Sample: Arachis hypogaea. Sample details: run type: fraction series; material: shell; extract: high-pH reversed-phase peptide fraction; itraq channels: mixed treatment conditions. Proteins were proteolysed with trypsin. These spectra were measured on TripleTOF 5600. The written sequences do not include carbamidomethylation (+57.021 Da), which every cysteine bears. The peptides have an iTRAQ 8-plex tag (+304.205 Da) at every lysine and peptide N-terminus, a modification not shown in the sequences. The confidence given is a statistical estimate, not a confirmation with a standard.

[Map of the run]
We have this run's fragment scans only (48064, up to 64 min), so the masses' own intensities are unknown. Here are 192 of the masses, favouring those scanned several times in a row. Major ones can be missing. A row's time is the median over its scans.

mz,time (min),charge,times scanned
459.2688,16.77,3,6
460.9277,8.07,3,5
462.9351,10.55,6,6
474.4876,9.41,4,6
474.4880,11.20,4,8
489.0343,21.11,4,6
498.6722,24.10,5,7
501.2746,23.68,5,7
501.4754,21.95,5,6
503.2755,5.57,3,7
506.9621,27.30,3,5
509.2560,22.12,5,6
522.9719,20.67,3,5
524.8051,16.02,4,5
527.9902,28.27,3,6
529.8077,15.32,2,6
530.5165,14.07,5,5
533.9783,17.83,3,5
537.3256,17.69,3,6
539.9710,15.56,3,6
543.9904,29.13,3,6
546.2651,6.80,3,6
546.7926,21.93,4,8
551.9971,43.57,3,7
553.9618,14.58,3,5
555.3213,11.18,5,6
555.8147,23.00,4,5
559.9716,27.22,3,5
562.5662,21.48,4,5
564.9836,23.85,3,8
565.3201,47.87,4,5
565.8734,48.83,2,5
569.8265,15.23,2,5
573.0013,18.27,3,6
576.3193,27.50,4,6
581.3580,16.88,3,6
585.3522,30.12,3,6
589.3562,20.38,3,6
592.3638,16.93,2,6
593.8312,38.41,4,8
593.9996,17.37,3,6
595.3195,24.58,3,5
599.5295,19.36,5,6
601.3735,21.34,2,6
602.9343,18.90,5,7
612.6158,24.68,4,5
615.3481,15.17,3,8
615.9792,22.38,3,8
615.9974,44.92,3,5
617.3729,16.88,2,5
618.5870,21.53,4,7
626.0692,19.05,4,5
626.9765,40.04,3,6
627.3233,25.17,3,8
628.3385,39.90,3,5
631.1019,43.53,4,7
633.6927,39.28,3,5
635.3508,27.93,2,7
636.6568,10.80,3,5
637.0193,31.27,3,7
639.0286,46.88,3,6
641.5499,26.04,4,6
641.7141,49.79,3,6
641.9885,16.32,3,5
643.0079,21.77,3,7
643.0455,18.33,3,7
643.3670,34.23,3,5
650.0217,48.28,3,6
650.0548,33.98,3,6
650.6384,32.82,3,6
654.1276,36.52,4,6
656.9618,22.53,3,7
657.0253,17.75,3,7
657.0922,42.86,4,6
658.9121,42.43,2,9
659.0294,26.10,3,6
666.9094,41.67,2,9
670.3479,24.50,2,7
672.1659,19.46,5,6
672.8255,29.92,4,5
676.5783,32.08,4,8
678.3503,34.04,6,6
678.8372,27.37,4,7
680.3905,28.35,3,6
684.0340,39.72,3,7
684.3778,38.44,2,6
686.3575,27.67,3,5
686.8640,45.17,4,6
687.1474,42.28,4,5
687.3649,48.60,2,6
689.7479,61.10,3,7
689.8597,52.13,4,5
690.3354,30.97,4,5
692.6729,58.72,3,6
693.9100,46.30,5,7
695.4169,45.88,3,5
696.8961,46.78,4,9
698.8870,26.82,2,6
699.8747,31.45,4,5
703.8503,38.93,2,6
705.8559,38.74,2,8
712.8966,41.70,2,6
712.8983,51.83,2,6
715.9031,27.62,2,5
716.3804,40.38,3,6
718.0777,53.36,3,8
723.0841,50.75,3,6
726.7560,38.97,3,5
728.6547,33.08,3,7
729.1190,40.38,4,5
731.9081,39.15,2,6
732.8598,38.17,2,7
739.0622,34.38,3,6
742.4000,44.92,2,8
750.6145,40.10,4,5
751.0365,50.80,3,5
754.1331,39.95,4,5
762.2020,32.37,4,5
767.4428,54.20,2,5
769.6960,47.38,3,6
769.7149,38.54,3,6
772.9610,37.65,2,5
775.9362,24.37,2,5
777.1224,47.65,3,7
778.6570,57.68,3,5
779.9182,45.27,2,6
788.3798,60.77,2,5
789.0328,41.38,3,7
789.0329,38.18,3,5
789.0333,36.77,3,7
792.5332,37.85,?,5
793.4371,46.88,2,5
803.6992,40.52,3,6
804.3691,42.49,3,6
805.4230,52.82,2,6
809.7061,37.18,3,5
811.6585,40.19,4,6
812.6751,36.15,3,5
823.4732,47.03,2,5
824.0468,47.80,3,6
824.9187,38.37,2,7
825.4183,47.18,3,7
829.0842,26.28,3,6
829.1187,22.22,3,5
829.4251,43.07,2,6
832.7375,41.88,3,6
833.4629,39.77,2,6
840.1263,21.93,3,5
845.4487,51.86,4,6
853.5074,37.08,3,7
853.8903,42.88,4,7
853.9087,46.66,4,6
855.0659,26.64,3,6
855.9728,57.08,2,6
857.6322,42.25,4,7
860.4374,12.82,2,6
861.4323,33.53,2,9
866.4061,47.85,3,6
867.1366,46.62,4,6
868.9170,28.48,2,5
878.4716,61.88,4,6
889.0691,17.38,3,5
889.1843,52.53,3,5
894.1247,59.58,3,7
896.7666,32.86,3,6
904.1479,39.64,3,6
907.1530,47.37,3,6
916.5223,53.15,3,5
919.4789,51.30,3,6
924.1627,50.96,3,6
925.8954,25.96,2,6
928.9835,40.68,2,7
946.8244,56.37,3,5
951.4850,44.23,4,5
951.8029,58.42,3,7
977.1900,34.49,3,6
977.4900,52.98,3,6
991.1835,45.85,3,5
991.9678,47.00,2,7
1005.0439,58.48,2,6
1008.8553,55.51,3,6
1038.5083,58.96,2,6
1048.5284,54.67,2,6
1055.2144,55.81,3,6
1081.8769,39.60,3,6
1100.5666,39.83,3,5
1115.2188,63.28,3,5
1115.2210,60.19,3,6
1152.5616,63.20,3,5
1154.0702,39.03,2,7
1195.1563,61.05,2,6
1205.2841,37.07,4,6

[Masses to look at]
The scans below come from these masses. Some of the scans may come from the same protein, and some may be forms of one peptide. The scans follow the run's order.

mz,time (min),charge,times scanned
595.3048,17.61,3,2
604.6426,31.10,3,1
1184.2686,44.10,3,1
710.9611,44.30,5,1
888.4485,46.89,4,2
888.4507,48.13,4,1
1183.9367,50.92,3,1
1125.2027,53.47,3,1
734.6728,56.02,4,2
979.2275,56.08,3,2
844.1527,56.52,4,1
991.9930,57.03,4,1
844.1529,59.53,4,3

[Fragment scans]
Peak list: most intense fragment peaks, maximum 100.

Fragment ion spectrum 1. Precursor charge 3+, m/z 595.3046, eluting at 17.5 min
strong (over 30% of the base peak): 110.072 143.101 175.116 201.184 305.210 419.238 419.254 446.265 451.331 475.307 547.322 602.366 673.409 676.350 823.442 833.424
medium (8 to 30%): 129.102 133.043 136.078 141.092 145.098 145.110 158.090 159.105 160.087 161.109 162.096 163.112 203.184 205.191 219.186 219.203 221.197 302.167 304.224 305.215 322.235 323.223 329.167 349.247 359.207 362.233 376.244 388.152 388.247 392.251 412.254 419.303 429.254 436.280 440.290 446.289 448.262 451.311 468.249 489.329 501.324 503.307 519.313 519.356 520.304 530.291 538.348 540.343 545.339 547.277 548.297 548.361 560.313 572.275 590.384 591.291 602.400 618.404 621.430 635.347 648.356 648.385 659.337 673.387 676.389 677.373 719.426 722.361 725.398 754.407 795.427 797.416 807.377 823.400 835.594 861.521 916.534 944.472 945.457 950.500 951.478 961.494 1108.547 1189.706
Interpreted peaks: 602.366 [y6]; 833.424 [y8]; 676.350 [b3]; 419.254 [b1]; 175.116 [y1]; 673.409 [y7]; 446.265 [y4]; 305.210 [cleaved tag]; 547.322 [b2]; 1108.547 [y10]; 158.090 [y1-NH3]; 961.494 [y9]; 133.043 [imm. C(cam)]; 951.478 [b5]; 545.339 [y5]; 944.472 [y9-NH3]; 530.291 [b2-NH3]; 648.356 [a3]; 659.337 [b3-NH3]; 519.313 [a2]; 429.254 [y4-NH3]
Putative peptide: NQEFQCAGVALSR
Estimated probability: 99%

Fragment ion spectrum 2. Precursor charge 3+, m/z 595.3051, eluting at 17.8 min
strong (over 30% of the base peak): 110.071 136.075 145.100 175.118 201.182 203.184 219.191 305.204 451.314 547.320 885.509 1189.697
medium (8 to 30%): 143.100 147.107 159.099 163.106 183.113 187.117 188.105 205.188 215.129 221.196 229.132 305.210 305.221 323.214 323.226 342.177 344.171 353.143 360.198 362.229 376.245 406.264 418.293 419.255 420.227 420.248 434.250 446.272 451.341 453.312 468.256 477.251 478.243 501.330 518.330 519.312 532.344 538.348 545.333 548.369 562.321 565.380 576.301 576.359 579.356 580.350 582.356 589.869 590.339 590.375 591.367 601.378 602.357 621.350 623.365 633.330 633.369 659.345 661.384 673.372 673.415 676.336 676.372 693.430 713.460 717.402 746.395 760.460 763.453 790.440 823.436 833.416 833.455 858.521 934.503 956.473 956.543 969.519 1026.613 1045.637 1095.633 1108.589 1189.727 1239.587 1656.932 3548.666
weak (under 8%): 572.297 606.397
Same precursor as scan 1 and at about the same time. Recurring here: that scan's b1, b2, y1, y4, y5, y6 and y8.
Interpreted peaks: 175.118 [y1]; 547.320 [b2]; 602.357 [y6]; 519.312 [a2]; 215.129 [y4-NH3 2+]; 833.416 [y8]; 419.255 [b1]; 545.333 [y5]; 446.272 [y4]; 823.436 [b4]; 1239.587 [b8]
Putative peptide: NQEFQCAGVALSR
Estimated probability: 85%

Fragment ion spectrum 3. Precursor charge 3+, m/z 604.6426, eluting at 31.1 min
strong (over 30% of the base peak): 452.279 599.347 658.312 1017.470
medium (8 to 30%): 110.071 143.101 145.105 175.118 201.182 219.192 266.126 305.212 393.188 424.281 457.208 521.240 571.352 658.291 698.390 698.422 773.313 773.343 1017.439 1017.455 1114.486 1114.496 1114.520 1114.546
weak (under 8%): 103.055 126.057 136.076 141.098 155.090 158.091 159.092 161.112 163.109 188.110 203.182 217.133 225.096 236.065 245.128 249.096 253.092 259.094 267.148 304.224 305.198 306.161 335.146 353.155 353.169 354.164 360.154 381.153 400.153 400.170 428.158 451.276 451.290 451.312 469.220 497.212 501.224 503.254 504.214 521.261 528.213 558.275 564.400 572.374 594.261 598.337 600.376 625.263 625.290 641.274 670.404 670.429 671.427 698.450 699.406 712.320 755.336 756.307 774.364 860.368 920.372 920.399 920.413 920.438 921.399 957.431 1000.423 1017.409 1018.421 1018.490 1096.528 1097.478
Interpreted peaks: 452.279 [b1]; 599.347 [b2]; 658.312 [y5]; 571.352 [a2]; 1114.520 [y9]; 424.281 [a1]; 110.071 [imm. H]; 773.343 [y6]; 698.422 [b3]; 305.212 [cleaved tag]; 1017.455 [y8]; 175.118 [y1]; 266.126 [int(HQ)]; 457.208 [int(PPFD)]; 521.240 [y4]; 393.188 [y3]; 253.092 [int(DH)]; 217.133 [int(PF-CO)]; 158.091 [y1-NH3]; 360.154 [int(PFD)]; 225.096 [int(DH-CO)]; 381.153 [int(DHQ)]; 306.161 [y2]; 497.212 [int(PFDH)]; 1000.423 [y8-NH3]; 245.128 [int(PF)]; 594.261 [int(PPFDH)]; 756.307 [y6-NH3]; 504.214 [y4-NH3]; 353.155 [int(HQS)]; 670.429 [a3]; 641.274 [y5-NH3]; 1097.478 [y9-NH3]; 920.399 [y7]; 335.146 [int(HQS-H2O)]; 755.336 [y6-H2O]
Putative peptide: FFVPPFDHQSMR
Estimated probability: 99%

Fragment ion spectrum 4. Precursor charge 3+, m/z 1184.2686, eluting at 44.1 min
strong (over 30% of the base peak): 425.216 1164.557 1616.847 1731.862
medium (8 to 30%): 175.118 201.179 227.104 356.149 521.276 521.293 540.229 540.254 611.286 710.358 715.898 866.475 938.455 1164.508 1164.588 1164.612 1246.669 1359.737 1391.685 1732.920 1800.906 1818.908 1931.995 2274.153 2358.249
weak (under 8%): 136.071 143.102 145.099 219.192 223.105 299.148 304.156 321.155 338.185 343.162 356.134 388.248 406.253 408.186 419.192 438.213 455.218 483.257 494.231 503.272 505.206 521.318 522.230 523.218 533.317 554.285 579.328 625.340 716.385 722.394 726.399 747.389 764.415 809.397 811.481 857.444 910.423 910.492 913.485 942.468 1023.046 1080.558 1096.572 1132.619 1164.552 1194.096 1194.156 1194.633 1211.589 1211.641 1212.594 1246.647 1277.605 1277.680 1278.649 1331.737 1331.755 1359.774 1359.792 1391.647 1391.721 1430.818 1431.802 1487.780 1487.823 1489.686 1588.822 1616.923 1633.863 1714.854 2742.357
Interpreted peaks: 425.216 [y3]; 1731.862 [b14]; 1616.847 [b13]; 521.293 [b2]; 1391.685 [y12]; 1246.669 [b9]; 175.118 [y1]; 1818.908 [b15]; 2274.153 [b19]; 611.286 [y5]; 1800.906 [b15-H2O]; 1931.995 [b16]; 710.358 [y6]; 227.104 [int(PE)]; 1359.737 [b10]; 715.898 [b11 2+]; 938.455 [y8]; 764.415 [b4]; 321.155 [y2-NH3]; 338.185 [y2]; 1080.558 [b18 2+]; 1331.755 [a10]; 1487.823 [b12]; 1023.046 [b17 2+]; 523.218 [y4-NH3]; 522.230 [y4-H2O]; 406.253 [b1]; 503.272 [b2-H2O]; 1132.619 [b8]; 554.285 [int(PEEVV)]; 2742.357 [b23]; 343.162 [int(IDN)]; 483.257 [int(PSIAN)]; 1164.552 [y10]; 1430.818 [b11]; 408.186 [y3-NH3]; 1714.854 [b14-NH3]; 857.444 [b14-H2O 2+]; 747.389 [b4-NH3]; 1489.686 [y13-NH3]
Putative peptide: TDSRPSIANLAGEN(deam)SIIDNLPEEVVAN(deam)SYR
Estimated probability: 98%

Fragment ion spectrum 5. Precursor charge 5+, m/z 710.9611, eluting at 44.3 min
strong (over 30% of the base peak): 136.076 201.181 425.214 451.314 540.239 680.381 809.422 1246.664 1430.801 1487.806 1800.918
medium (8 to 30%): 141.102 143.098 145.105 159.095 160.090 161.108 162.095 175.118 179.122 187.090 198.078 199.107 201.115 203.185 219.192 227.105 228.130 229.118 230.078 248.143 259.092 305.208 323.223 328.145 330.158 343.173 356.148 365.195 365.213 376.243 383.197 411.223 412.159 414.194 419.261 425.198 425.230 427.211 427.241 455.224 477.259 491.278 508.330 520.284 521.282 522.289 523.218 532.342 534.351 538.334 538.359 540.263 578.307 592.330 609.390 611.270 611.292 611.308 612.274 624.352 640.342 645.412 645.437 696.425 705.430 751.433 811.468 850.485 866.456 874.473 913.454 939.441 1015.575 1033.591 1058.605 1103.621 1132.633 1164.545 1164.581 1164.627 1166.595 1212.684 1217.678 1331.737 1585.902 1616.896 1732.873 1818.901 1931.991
The same neutral mass as scan 4, at another charge and at about the same time. Shared peaks include scan 4's b9, b11, b12, b15, b16, y1, y3 and y10.
Interpreted peaks: 1246.664 [b9]; 1430.801 [b11]; 136.076 [imm. Y]; 425.214 [y3]; 680.381 [b10 2+]; 540.239 [y4]; 1487.806 [b12]; 809.422 [y7]; 1800.918 [b15-H2O]; 1164.545 [y10]; 611.270 [y5]; 175.118 [y1]; 1132.633 [b8]; 1818.901 [b15]; 1931.991 [b16]; 522.289 [b7-H2O 2+]; 521.282 [b2]; 866.456 [b14 2+]; 1732.873 [y15]; 523.218 [y4-NH3]
Putative peptide: TDSRPSIANLAGEN(deam)SIIDNLPEEVVAN(deam)SYR
Estimated probability: 90%

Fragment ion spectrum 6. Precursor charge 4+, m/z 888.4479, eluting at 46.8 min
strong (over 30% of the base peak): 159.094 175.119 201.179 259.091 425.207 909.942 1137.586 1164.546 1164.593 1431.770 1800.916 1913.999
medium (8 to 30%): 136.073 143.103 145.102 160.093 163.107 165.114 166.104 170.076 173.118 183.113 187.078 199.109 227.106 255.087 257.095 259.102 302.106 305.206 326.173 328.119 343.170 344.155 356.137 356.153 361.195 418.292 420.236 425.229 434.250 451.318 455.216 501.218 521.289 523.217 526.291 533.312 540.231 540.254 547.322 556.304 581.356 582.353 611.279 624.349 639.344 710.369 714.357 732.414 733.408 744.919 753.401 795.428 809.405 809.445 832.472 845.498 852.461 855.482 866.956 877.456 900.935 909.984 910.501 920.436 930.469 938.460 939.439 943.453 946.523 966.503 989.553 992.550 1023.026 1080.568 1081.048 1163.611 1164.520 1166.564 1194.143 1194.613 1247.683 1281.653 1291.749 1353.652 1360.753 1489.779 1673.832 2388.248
Same neutral mass as scan 5, in a different charge state, but 2 min later. A modification may sit on another residue here, which would move the fragments between the two sites. Shared peaks include that scan's b2, y1, y3, y4, y5, y7 and y10.
Interpreted peaks: 1164.546 [y10]; 425.207 [y3]; 1800.916 [b15-H2O]; 1431.770 [b11]; 175.119 [y1]; 1913.999 [b16-H2O]; 1137.586 [b19 2+]; 611.279 [y5]; 521.289 [b2]; 1360.753 [b10]; 809.405 [y7]; 938.460 [y8]; 136.073 [imm. Y]; 540.231 [y4]; 966.503 [b16 2+]; 455.216 [int(PEEV)]; 866.956 [y15 2+]; 1080.568 [b18 2+]; 1194.143 [b20 2+]; 523.217 [y4-NH3]; 1023.026 [b17 2+]; 920.436 [y8-H2O]
Putative peptide: TDSRPSIAN(deam)LAGENSIIDNLPEEVVAN(deam)SYR
Estimated probability: 80%
Close rivals: TDSRPSIANLAGEN(deam)SIIDNLPEEVVAN(deam)SYR (confidence 10%)

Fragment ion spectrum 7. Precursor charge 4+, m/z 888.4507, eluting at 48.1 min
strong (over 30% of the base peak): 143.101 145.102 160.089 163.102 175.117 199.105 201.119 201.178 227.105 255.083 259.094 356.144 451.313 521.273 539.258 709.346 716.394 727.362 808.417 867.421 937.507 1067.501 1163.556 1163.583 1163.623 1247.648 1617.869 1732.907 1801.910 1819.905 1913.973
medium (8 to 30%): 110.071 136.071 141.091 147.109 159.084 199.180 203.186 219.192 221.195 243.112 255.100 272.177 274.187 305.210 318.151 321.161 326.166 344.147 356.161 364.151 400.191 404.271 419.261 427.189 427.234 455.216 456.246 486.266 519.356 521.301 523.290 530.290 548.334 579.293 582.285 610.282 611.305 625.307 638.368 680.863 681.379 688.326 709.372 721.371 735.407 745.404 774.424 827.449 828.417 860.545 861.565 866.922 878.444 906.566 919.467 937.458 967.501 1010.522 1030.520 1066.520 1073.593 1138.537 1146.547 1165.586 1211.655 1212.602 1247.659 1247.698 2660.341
Interpreted peaks: 1163.556 [y10]; 356.144 [int(PEE)]; 1819.905 [b15]; 175.117 [y1]; 1801.910 [b15-H2O]; 808.417 [y7]; 1617.869 [b13]; 716.394 [b11 2+]; 1247.648 [b9]; 539.258 [y4]; 867.421 [b14 2+ 13C]; 582.285 [y10 2+]; 305.210 [cleaved tag]; 610.282 [y5]; 1066.520 [y9]; 709.372 [y6]; 919.467 [y8-H2O]; 937.458 [y8]; 680.863 [b10 2+]; 866.922 [b14 2+]; 1146.547 [y10-NH3]; 321.161 [y2-NH3]; 456.246 [int(IIDN)]
Putative peptide: TDSRPSIAN(deam)LAGEN(deam)SIIDNLPEEVVANSYR
Estimated probability: 50%
Close rivals: TDSRPSIAN(deam)LAGENSIIDNLPEEVVANSYR as its M+1 isotope (confidence 20%); TDSRPSIAN(deam)LAGENSIIDN(deam)LPEEVVANSYR (confidence 10%)

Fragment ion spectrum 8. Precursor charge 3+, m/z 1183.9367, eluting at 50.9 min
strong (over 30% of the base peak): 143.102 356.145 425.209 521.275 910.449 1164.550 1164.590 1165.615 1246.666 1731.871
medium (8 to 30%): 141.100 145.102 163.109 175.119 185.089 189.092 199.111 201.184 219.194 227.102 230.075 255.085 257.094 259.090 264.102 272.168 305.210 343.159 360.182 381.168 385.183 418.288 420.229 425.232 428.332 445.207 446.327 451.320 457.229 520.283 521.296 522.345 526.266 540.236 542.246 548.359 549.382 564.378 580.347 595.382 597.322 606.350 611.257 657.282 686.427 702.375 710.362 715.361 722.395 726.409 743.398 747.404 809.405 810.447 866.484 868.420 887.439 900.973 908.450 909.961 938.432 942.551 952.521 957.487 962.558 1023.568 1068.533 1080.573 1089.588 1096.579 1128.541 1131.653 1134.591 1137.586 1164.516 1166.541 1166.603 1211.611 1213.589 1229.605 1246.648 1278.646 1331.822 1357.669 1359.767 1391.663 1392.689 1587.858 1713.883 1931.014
Interpreted peaks: none
Putative peptide: no confident match

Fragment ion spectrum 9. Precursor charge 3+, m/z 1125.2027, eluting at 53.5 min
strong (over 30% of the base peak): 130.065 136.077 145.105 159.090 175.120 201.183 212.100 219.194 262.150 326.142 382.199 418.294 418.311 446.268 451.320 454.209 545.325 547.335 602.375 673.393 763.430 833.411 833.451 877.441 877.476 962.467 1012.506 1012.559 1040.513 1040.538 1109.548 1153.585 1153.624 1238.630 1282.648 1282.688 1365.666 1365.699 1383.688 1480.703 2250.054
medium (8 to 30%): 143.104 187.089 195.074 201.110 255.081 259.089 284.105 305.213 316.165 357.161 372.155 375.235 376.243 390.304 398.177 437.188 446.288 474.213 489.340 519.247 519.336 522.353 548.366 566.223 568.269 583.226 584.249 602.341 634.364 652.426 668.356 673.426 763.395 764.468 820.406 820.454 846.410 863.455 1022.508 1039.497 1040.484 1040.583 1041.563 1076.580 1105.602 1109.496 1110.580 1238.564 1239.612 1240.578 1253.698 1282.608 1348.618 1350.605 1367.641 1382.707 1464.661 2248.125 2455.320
Against scan 2, this peptide measures about 1589.69 Da heavier. The peaks in common include scan 2's y1, y4 and y8.
Interpreted peaks: 1040.513 [b7]; 877.441 [b6]; 159.090 [imm. W]; 418.294 [b1]; 446.268 [y4]; 673.393 [y7]; 547.335 [b2]; 1365.666 [y12]; 1383.688 [b10]; 1282.648 [b9]; 136.077 [imm. Y]; 175.120 [y1]; 833.411 [y8]; 1153.585 [b8]; 1365.699 [b10-H2O]; 262.150 [y2]; 326.142 [int(NPN)]; 375.235 [y3]; 1348.618 [y12-NH3]; 634.364 [b3]; 305.213 [cleaved tag]; 1240.578 [y21-NH3 2+]; 1022.508 [b7-H2O]; 398.177 [int(WNP)]; 519.336 [a2]; 390.304 [a1]; 763.395 [b4]
Putative peptide: IESEGGYIETWNPNNQEFQCAGVALSR
Estimated probability: 99%

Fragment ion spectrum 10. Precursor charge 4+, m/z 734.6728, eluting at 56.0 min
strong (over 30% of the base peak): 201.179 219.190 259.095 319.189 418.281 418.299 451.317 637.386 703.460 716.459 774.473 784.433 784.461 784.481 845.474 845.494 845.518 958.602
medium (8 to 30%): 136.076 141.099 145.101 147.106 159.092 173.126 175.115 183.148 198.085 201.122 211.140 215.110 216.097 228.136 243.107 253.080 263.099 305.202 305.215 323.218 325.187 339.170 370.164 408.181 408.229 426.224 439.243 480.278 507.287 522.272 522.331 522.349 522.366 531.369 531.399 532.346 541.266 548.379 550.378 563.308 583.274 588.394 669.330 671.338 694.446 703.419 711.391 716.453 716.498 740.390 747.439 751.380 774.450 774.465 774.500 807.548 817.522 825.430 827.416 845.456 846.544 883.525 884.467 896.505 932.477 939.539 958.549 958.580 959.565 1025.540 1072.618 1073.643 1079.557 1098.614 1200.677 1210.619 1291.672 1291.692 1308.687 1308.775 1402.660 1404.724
Interpreted peaks: 451.317 [y1]; 845.494 [b6]; 418.299 [b1]; 637.386 [y3]; 319.189 [y3 2+]; 784.461 [y4]; 522.349 [y2]; 958.580 [b7]; 1200.677 [b9]; 703.419 [b4]; 774.465 [b5]; 325.187 [int(LNP)]; 883.525 [y5]; 531.369 [b2]; 1098.614 [y7]; 588.394 [b3]; 1072.618 [b8]; 1291.692 [y9-NH3]
Putative peptide: LLGDAAINQLSLNPLNTVFDAK
Estimated probability: 99%

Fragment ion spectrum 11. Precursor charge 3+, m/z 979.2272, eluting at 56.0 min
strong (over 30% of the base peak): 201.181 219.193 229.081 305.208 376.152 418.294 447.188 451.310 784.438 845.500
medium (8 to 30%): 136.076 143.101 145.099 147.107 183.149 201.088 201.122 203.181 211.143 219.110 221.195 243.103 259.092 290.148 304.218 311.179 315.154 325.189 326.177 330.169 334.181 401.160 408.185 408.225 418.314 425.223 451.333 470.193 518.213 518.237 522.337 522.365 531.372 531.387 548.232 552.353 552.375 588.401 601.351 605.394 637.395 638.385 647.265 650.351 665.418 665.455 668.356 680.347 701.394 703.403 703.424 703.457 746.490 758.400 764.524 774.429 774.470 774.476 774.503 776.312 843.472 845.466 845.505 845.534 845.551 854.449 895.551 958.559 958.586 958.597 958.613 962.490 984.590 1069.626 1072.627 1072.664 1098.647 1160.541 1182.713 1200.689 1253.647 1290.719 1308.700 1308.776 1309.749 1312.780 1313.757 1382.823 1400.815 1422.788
Same neutral mass as scan 10, in a different charge state and at about the same time. The peaks in common include scan 10's b4, b5, b6, b7, b8, b9, y1 and y3.
Interpreted peaks: 418.294 [b1]; 451.310 [y1]; 784.438 [y4]; 522.365 [y2]; 1200.689 [b9]; 958.586 [b7]; 774.470 [b5]; 325.189 [int(LNP)]; 531.387 [b2]; 1072.627 [b8]; 588.401 [b3]; 703.424 [b4]; 845.505 [b6]; 1422.788 [y10]; 1400.815 [b11]; 637.395 [y3]; 1290.719 [y9-H2O]; 1313.757 [b10]
Putative peptide: LLGDAAINQLSLNPLNTVFDAK
Estimated probability: 99%

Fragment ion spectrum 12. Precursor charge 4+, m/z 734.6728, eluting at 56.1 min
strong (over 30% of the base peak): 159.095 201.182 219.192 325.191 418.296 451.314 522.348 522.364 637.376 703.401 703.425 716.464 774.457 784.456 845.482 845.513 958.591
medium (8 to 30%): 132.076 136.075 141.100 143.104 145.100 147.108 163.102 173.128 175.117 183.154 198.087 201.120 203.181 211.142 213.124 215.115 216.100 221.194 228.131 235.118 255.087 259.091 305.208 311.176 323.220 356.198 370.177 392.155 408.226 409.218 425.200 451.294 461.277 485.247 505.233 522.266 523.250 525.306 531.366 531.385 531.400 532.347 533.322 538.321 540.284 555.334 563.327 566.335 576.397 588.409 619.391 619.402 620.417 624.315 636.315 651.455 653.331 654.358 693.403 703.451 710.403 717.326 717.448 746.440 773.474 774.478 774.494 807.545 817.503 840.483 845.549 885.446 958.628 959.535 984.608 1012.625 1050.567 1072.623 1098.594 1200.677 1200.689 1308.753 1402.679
The same precursor as scan 10 and at about the same time. Shared peaks include scan 10's b7, b8, b9, y1, y2, y3, y4 and y7.
Interpreted peaks: 703.425 [b4]; 418.296 [b1]; 774.457 [b5]; 845.513 [b6]; 451.314 [y1]; 522.348 [y2]; 958.591 [b7]; 784.456 [y4]; 637.376 [y3]; 531.385 [b2]; 817.503 [a6]; 1072.623 [b8]; 588.409 [b3]; 1098.594 [y7]; 1200.689 [b9]; 1308.753 [y9]
Putative peptide: LLGDAAINQLSLNPLNTVFDAK
Estimated probability: 99%

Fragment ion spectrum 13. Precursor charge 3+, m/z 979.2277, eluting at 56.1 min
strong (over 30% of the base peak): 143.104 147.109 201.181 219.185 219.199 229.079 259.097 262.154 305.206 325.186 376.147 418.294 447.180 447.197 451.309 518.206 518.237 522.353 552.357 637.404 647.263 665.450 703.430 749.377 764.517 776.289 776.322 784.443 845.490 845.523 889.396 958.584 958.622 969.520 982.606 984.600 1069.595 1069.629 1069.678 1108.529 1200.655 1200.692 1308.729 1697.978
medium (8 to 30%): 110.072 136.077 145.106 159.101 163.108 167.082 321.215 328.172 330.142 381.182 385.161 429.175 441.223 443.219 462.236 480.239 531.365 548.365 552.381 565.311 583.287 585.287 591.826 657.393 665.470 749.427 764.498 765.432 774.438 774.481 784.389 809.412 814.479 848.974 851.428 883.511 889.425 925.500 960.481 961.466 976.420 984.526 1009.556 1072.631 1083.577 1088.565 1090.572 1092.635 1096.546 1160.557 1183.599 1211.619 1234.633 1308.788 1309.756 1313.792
The same neutral mass as scan 10, in a different charge state and at about the same time. Shared peaks include that scan's b6, b7, b8, b9, y1, y2, y4 and y5.
Interpreted peaks: 451.309 [y1]; 958.584 [b7]; 1200.692 [b9]; 522.353 [y2]; 784.443 [y4]; 845.490 [b6]; 418.294 [b1]; 703.430 [b4]; 1308.729 [y9]; 1072.631 [b8]; 1313.792 [b10]; 883.511 [y5]; 774.481 [b5]
Putative peptide: LLGDAAINQLSLNPLNTVFDAK
Estimated probability: 99%

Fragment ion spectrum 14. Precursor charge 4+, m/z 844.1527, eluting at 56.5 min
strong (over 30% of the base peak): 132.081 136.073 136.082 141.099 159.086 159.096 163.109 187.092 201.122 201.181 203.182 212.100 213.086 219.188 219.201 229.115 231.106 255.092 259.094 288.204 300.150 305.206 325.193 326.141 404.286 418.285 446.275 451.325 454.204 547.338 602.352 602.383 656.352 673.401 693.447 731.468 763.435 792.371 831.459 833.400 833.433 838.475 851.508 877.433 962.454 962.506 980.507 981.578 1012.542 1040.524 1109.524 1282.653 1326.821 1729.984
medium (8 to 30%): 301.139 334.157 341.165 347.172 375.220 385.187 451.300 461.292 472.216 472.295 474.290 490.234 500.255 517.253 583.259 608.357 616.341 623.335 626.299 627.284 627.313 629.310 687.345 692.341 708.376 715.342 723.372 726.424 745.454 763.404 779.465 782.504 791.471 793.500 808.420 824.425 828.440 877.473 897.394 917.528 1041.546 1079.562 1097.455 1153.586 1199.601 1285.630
The same neutral mass as scan 9, in a different charge state, but 3 min later. Recurring here: scan 9's b2, b4, b7, b8, b9, y4 and y7.
Interpreted peaks: 1040.524 [b7]; 833.433 [y8]; 136.073 [imm. Y]; 602.352 [y6]; 673.401 [y7]; 446.275 [y4]; 1282.653 [b9]; 547.338 [b2]; 1153.586 [b8]; 763.404 [b4]; 877.473 [b6]
Putative peptide: IESEGGYIETWNPNNQEFQCAGVALSR
Estimated probability: 90%

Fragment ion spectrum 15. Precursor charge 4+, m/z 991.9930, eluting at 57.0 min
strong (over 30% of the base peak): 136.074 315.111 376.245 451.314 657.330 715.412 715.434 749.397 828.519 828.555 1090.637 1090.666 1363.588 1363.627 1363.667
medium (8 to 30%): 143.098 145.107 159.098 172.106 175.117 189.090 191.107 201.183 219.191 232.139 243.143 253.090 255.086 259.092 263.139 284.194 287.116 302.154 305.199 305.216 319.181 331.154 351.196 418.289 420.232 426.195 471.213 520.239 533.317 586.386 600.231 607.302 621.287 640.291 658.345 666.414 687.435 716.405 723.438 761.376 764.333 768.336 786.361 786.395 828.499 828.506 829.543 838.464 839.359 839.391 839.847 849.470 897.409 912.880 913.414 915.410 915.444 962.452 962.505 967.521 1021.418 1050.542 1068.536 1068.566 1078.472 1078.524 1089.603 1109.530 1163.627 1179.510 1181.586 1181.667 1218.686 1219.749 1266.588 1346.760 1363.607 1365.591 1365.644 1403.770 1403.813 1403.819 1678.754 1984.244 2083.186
Interpreted peaks: 657.330 [y6]; 136.074 [imm. Y]; 376.245 [b1]; 828.519 [b5]; 715.434 [b4]; 315.111 [int(PGC)]; 1090.637 [b7]; 915.410 [y8]; 1403.770 [b10]; 839.359 [y15 2+]; 232.139 [y2]; 1078.472 [y9]; 175.117 [y1]; 1179.510 [y10]; 1218.686 [b8]; 1363.607 [y12]; 586.386 [b3]; 640.291 [y6-NH3]; 1365.591 [y25-NH3 2+]; 284.194 [int(GLI)]; 426.195 [int(EPAQ)]; 786.361 [y7]; 1346.760 [b9]; 897.409 [y8-H2O]; 912.880 [y16 2+]
Putative peptide: APLEIYVQQGSGYFGLIFPGCPSTYEEPAQEGR
Estimated probability: 99%

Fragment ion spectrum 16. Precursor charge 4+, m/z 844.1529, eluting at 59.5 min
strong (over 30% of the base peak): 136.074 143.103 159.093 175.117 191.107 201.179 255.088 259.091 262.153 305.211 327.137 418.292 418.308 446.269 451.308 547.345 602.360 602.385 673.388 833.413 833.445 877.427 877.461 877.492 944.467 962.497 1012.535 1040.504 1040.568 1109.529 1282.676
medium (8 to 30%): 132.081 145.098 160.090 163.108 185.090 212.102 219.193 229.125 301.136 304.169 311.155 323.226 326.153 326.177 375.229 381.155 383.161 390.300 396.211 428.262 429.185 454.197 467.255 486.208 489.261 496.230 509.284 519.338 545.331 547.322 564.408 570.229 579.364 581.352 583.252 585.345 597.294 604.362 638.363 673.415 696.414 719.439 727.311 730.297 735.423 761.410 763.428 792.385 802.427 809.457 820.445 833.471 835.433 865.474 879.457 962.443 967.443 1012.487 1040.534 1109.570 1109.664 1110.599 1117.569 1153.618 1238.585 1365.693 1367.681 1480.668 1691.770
Same precursor as scan 14, but 3 min later. Recurring here: scan 14's b2, b6, b7, y4, y6, y7 and y8.
Interpreted peaks: 136.074 [imm. Y]; 673.388 [y7]; 602.360 [y6]; 159.093 [imm. W]; 877.461 [b6]; 833.445 [y8]; 418.292 [b1]; 446.269 [y4]; 547.345 [b2]; 1012.535 [a7]; 262.153 [y2]; 175.117 [y1]; 944.467 [y9-NH3]; 820.445 [b5]; 545.331 [y5]; 583.252 [int(PNNQE)]; 1040.534 [b7]; 1153.618 [b8]; 763.428 [b4]; 375.229 [y3]; 585.345 [y6-NH3]; 1365.693 [b10-H2O]; 735.423 [a4]; 390.300 [a1]; 428.262 [y4-H2O]; 802.427 [b5-H2O]; 519.338 [a2]
Putative peptide: IESEGGYIETWNPNNQEFQCAGVALSR
Estimated probability: 99%

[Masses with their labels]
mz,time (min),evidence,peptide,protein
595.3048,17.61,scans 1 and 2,NQEFQCAGVALSR,Iso-Ara h3 (Q0GM57)
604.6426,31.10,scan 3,FFVPPFDHQSMR,Iso-Ara h3 (Q0GM57)
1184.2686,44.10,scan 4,TDSRPSIANLAGEN(deam)SIIDNLPEEVVAN(deam)SYR,Iso-Ara h3 (Q0GM57)
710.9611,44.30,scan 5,TDSRPSIANLAGEN(deam)SIIDNLPEEVVAN(deam)SYR,Iso-Ara h3 (Q0GM57)
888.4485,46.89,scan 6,TDSRPSIAN(deam)LAGENSIIDNLPEEVVAN(deam)SYR (site uncertain),Iso-Ara h3 (Q0GM57)
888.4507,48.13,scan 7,TDSRPSIAN(deam)LAGEN(deam)SIIDNLPEEVVANSYR (uncertain),"Iso-Ara h3 (Q0GM57), if the peptide is right"
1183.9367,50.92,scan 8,unknown,-
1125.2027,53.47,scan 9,IESEGGYIETWNPNNQEFQCAGVALSR,Iso-Ara h3 (Q0GM57)
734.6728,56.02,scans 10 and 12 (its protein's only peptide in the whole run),LLGDAAINQLSLNPLNTVFDAK,RNase H type-1 domain-containing protein (A0A444WX62) (rests on one peptide)
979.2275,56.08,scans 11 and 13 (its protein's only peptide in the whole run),LLGDAAINQLSLNPLNTVFDAK,RNase H type-1 domain-containing protein (A0A444WX62) (rests on one peptide)
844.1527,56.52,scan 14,IESEGGYIETWNPNNQEFQCAGVALSR,Iso-Ara h3 (Q0GM57)
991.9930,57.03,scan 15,APLEIYVQQGSGYFGLIFPGCPSTYEEPAQEGR,Iso-Ara h3 (Q0GM57)
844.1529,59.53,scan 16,IESEGGYIETWNPNNQEFQCAGVALSR,Iso-Ara h3 (Q0GM57)

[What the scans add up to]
- Scans 1, 2, 3, 4, 5, 6, 9, 14, 15 and 16: 5 peptides of Iso-Ara h3 (Q0GM57). These scans cover residues 46-72, 88-120, 452-481 and 498-509 of its 512 residues. Scan 7 may belong here too.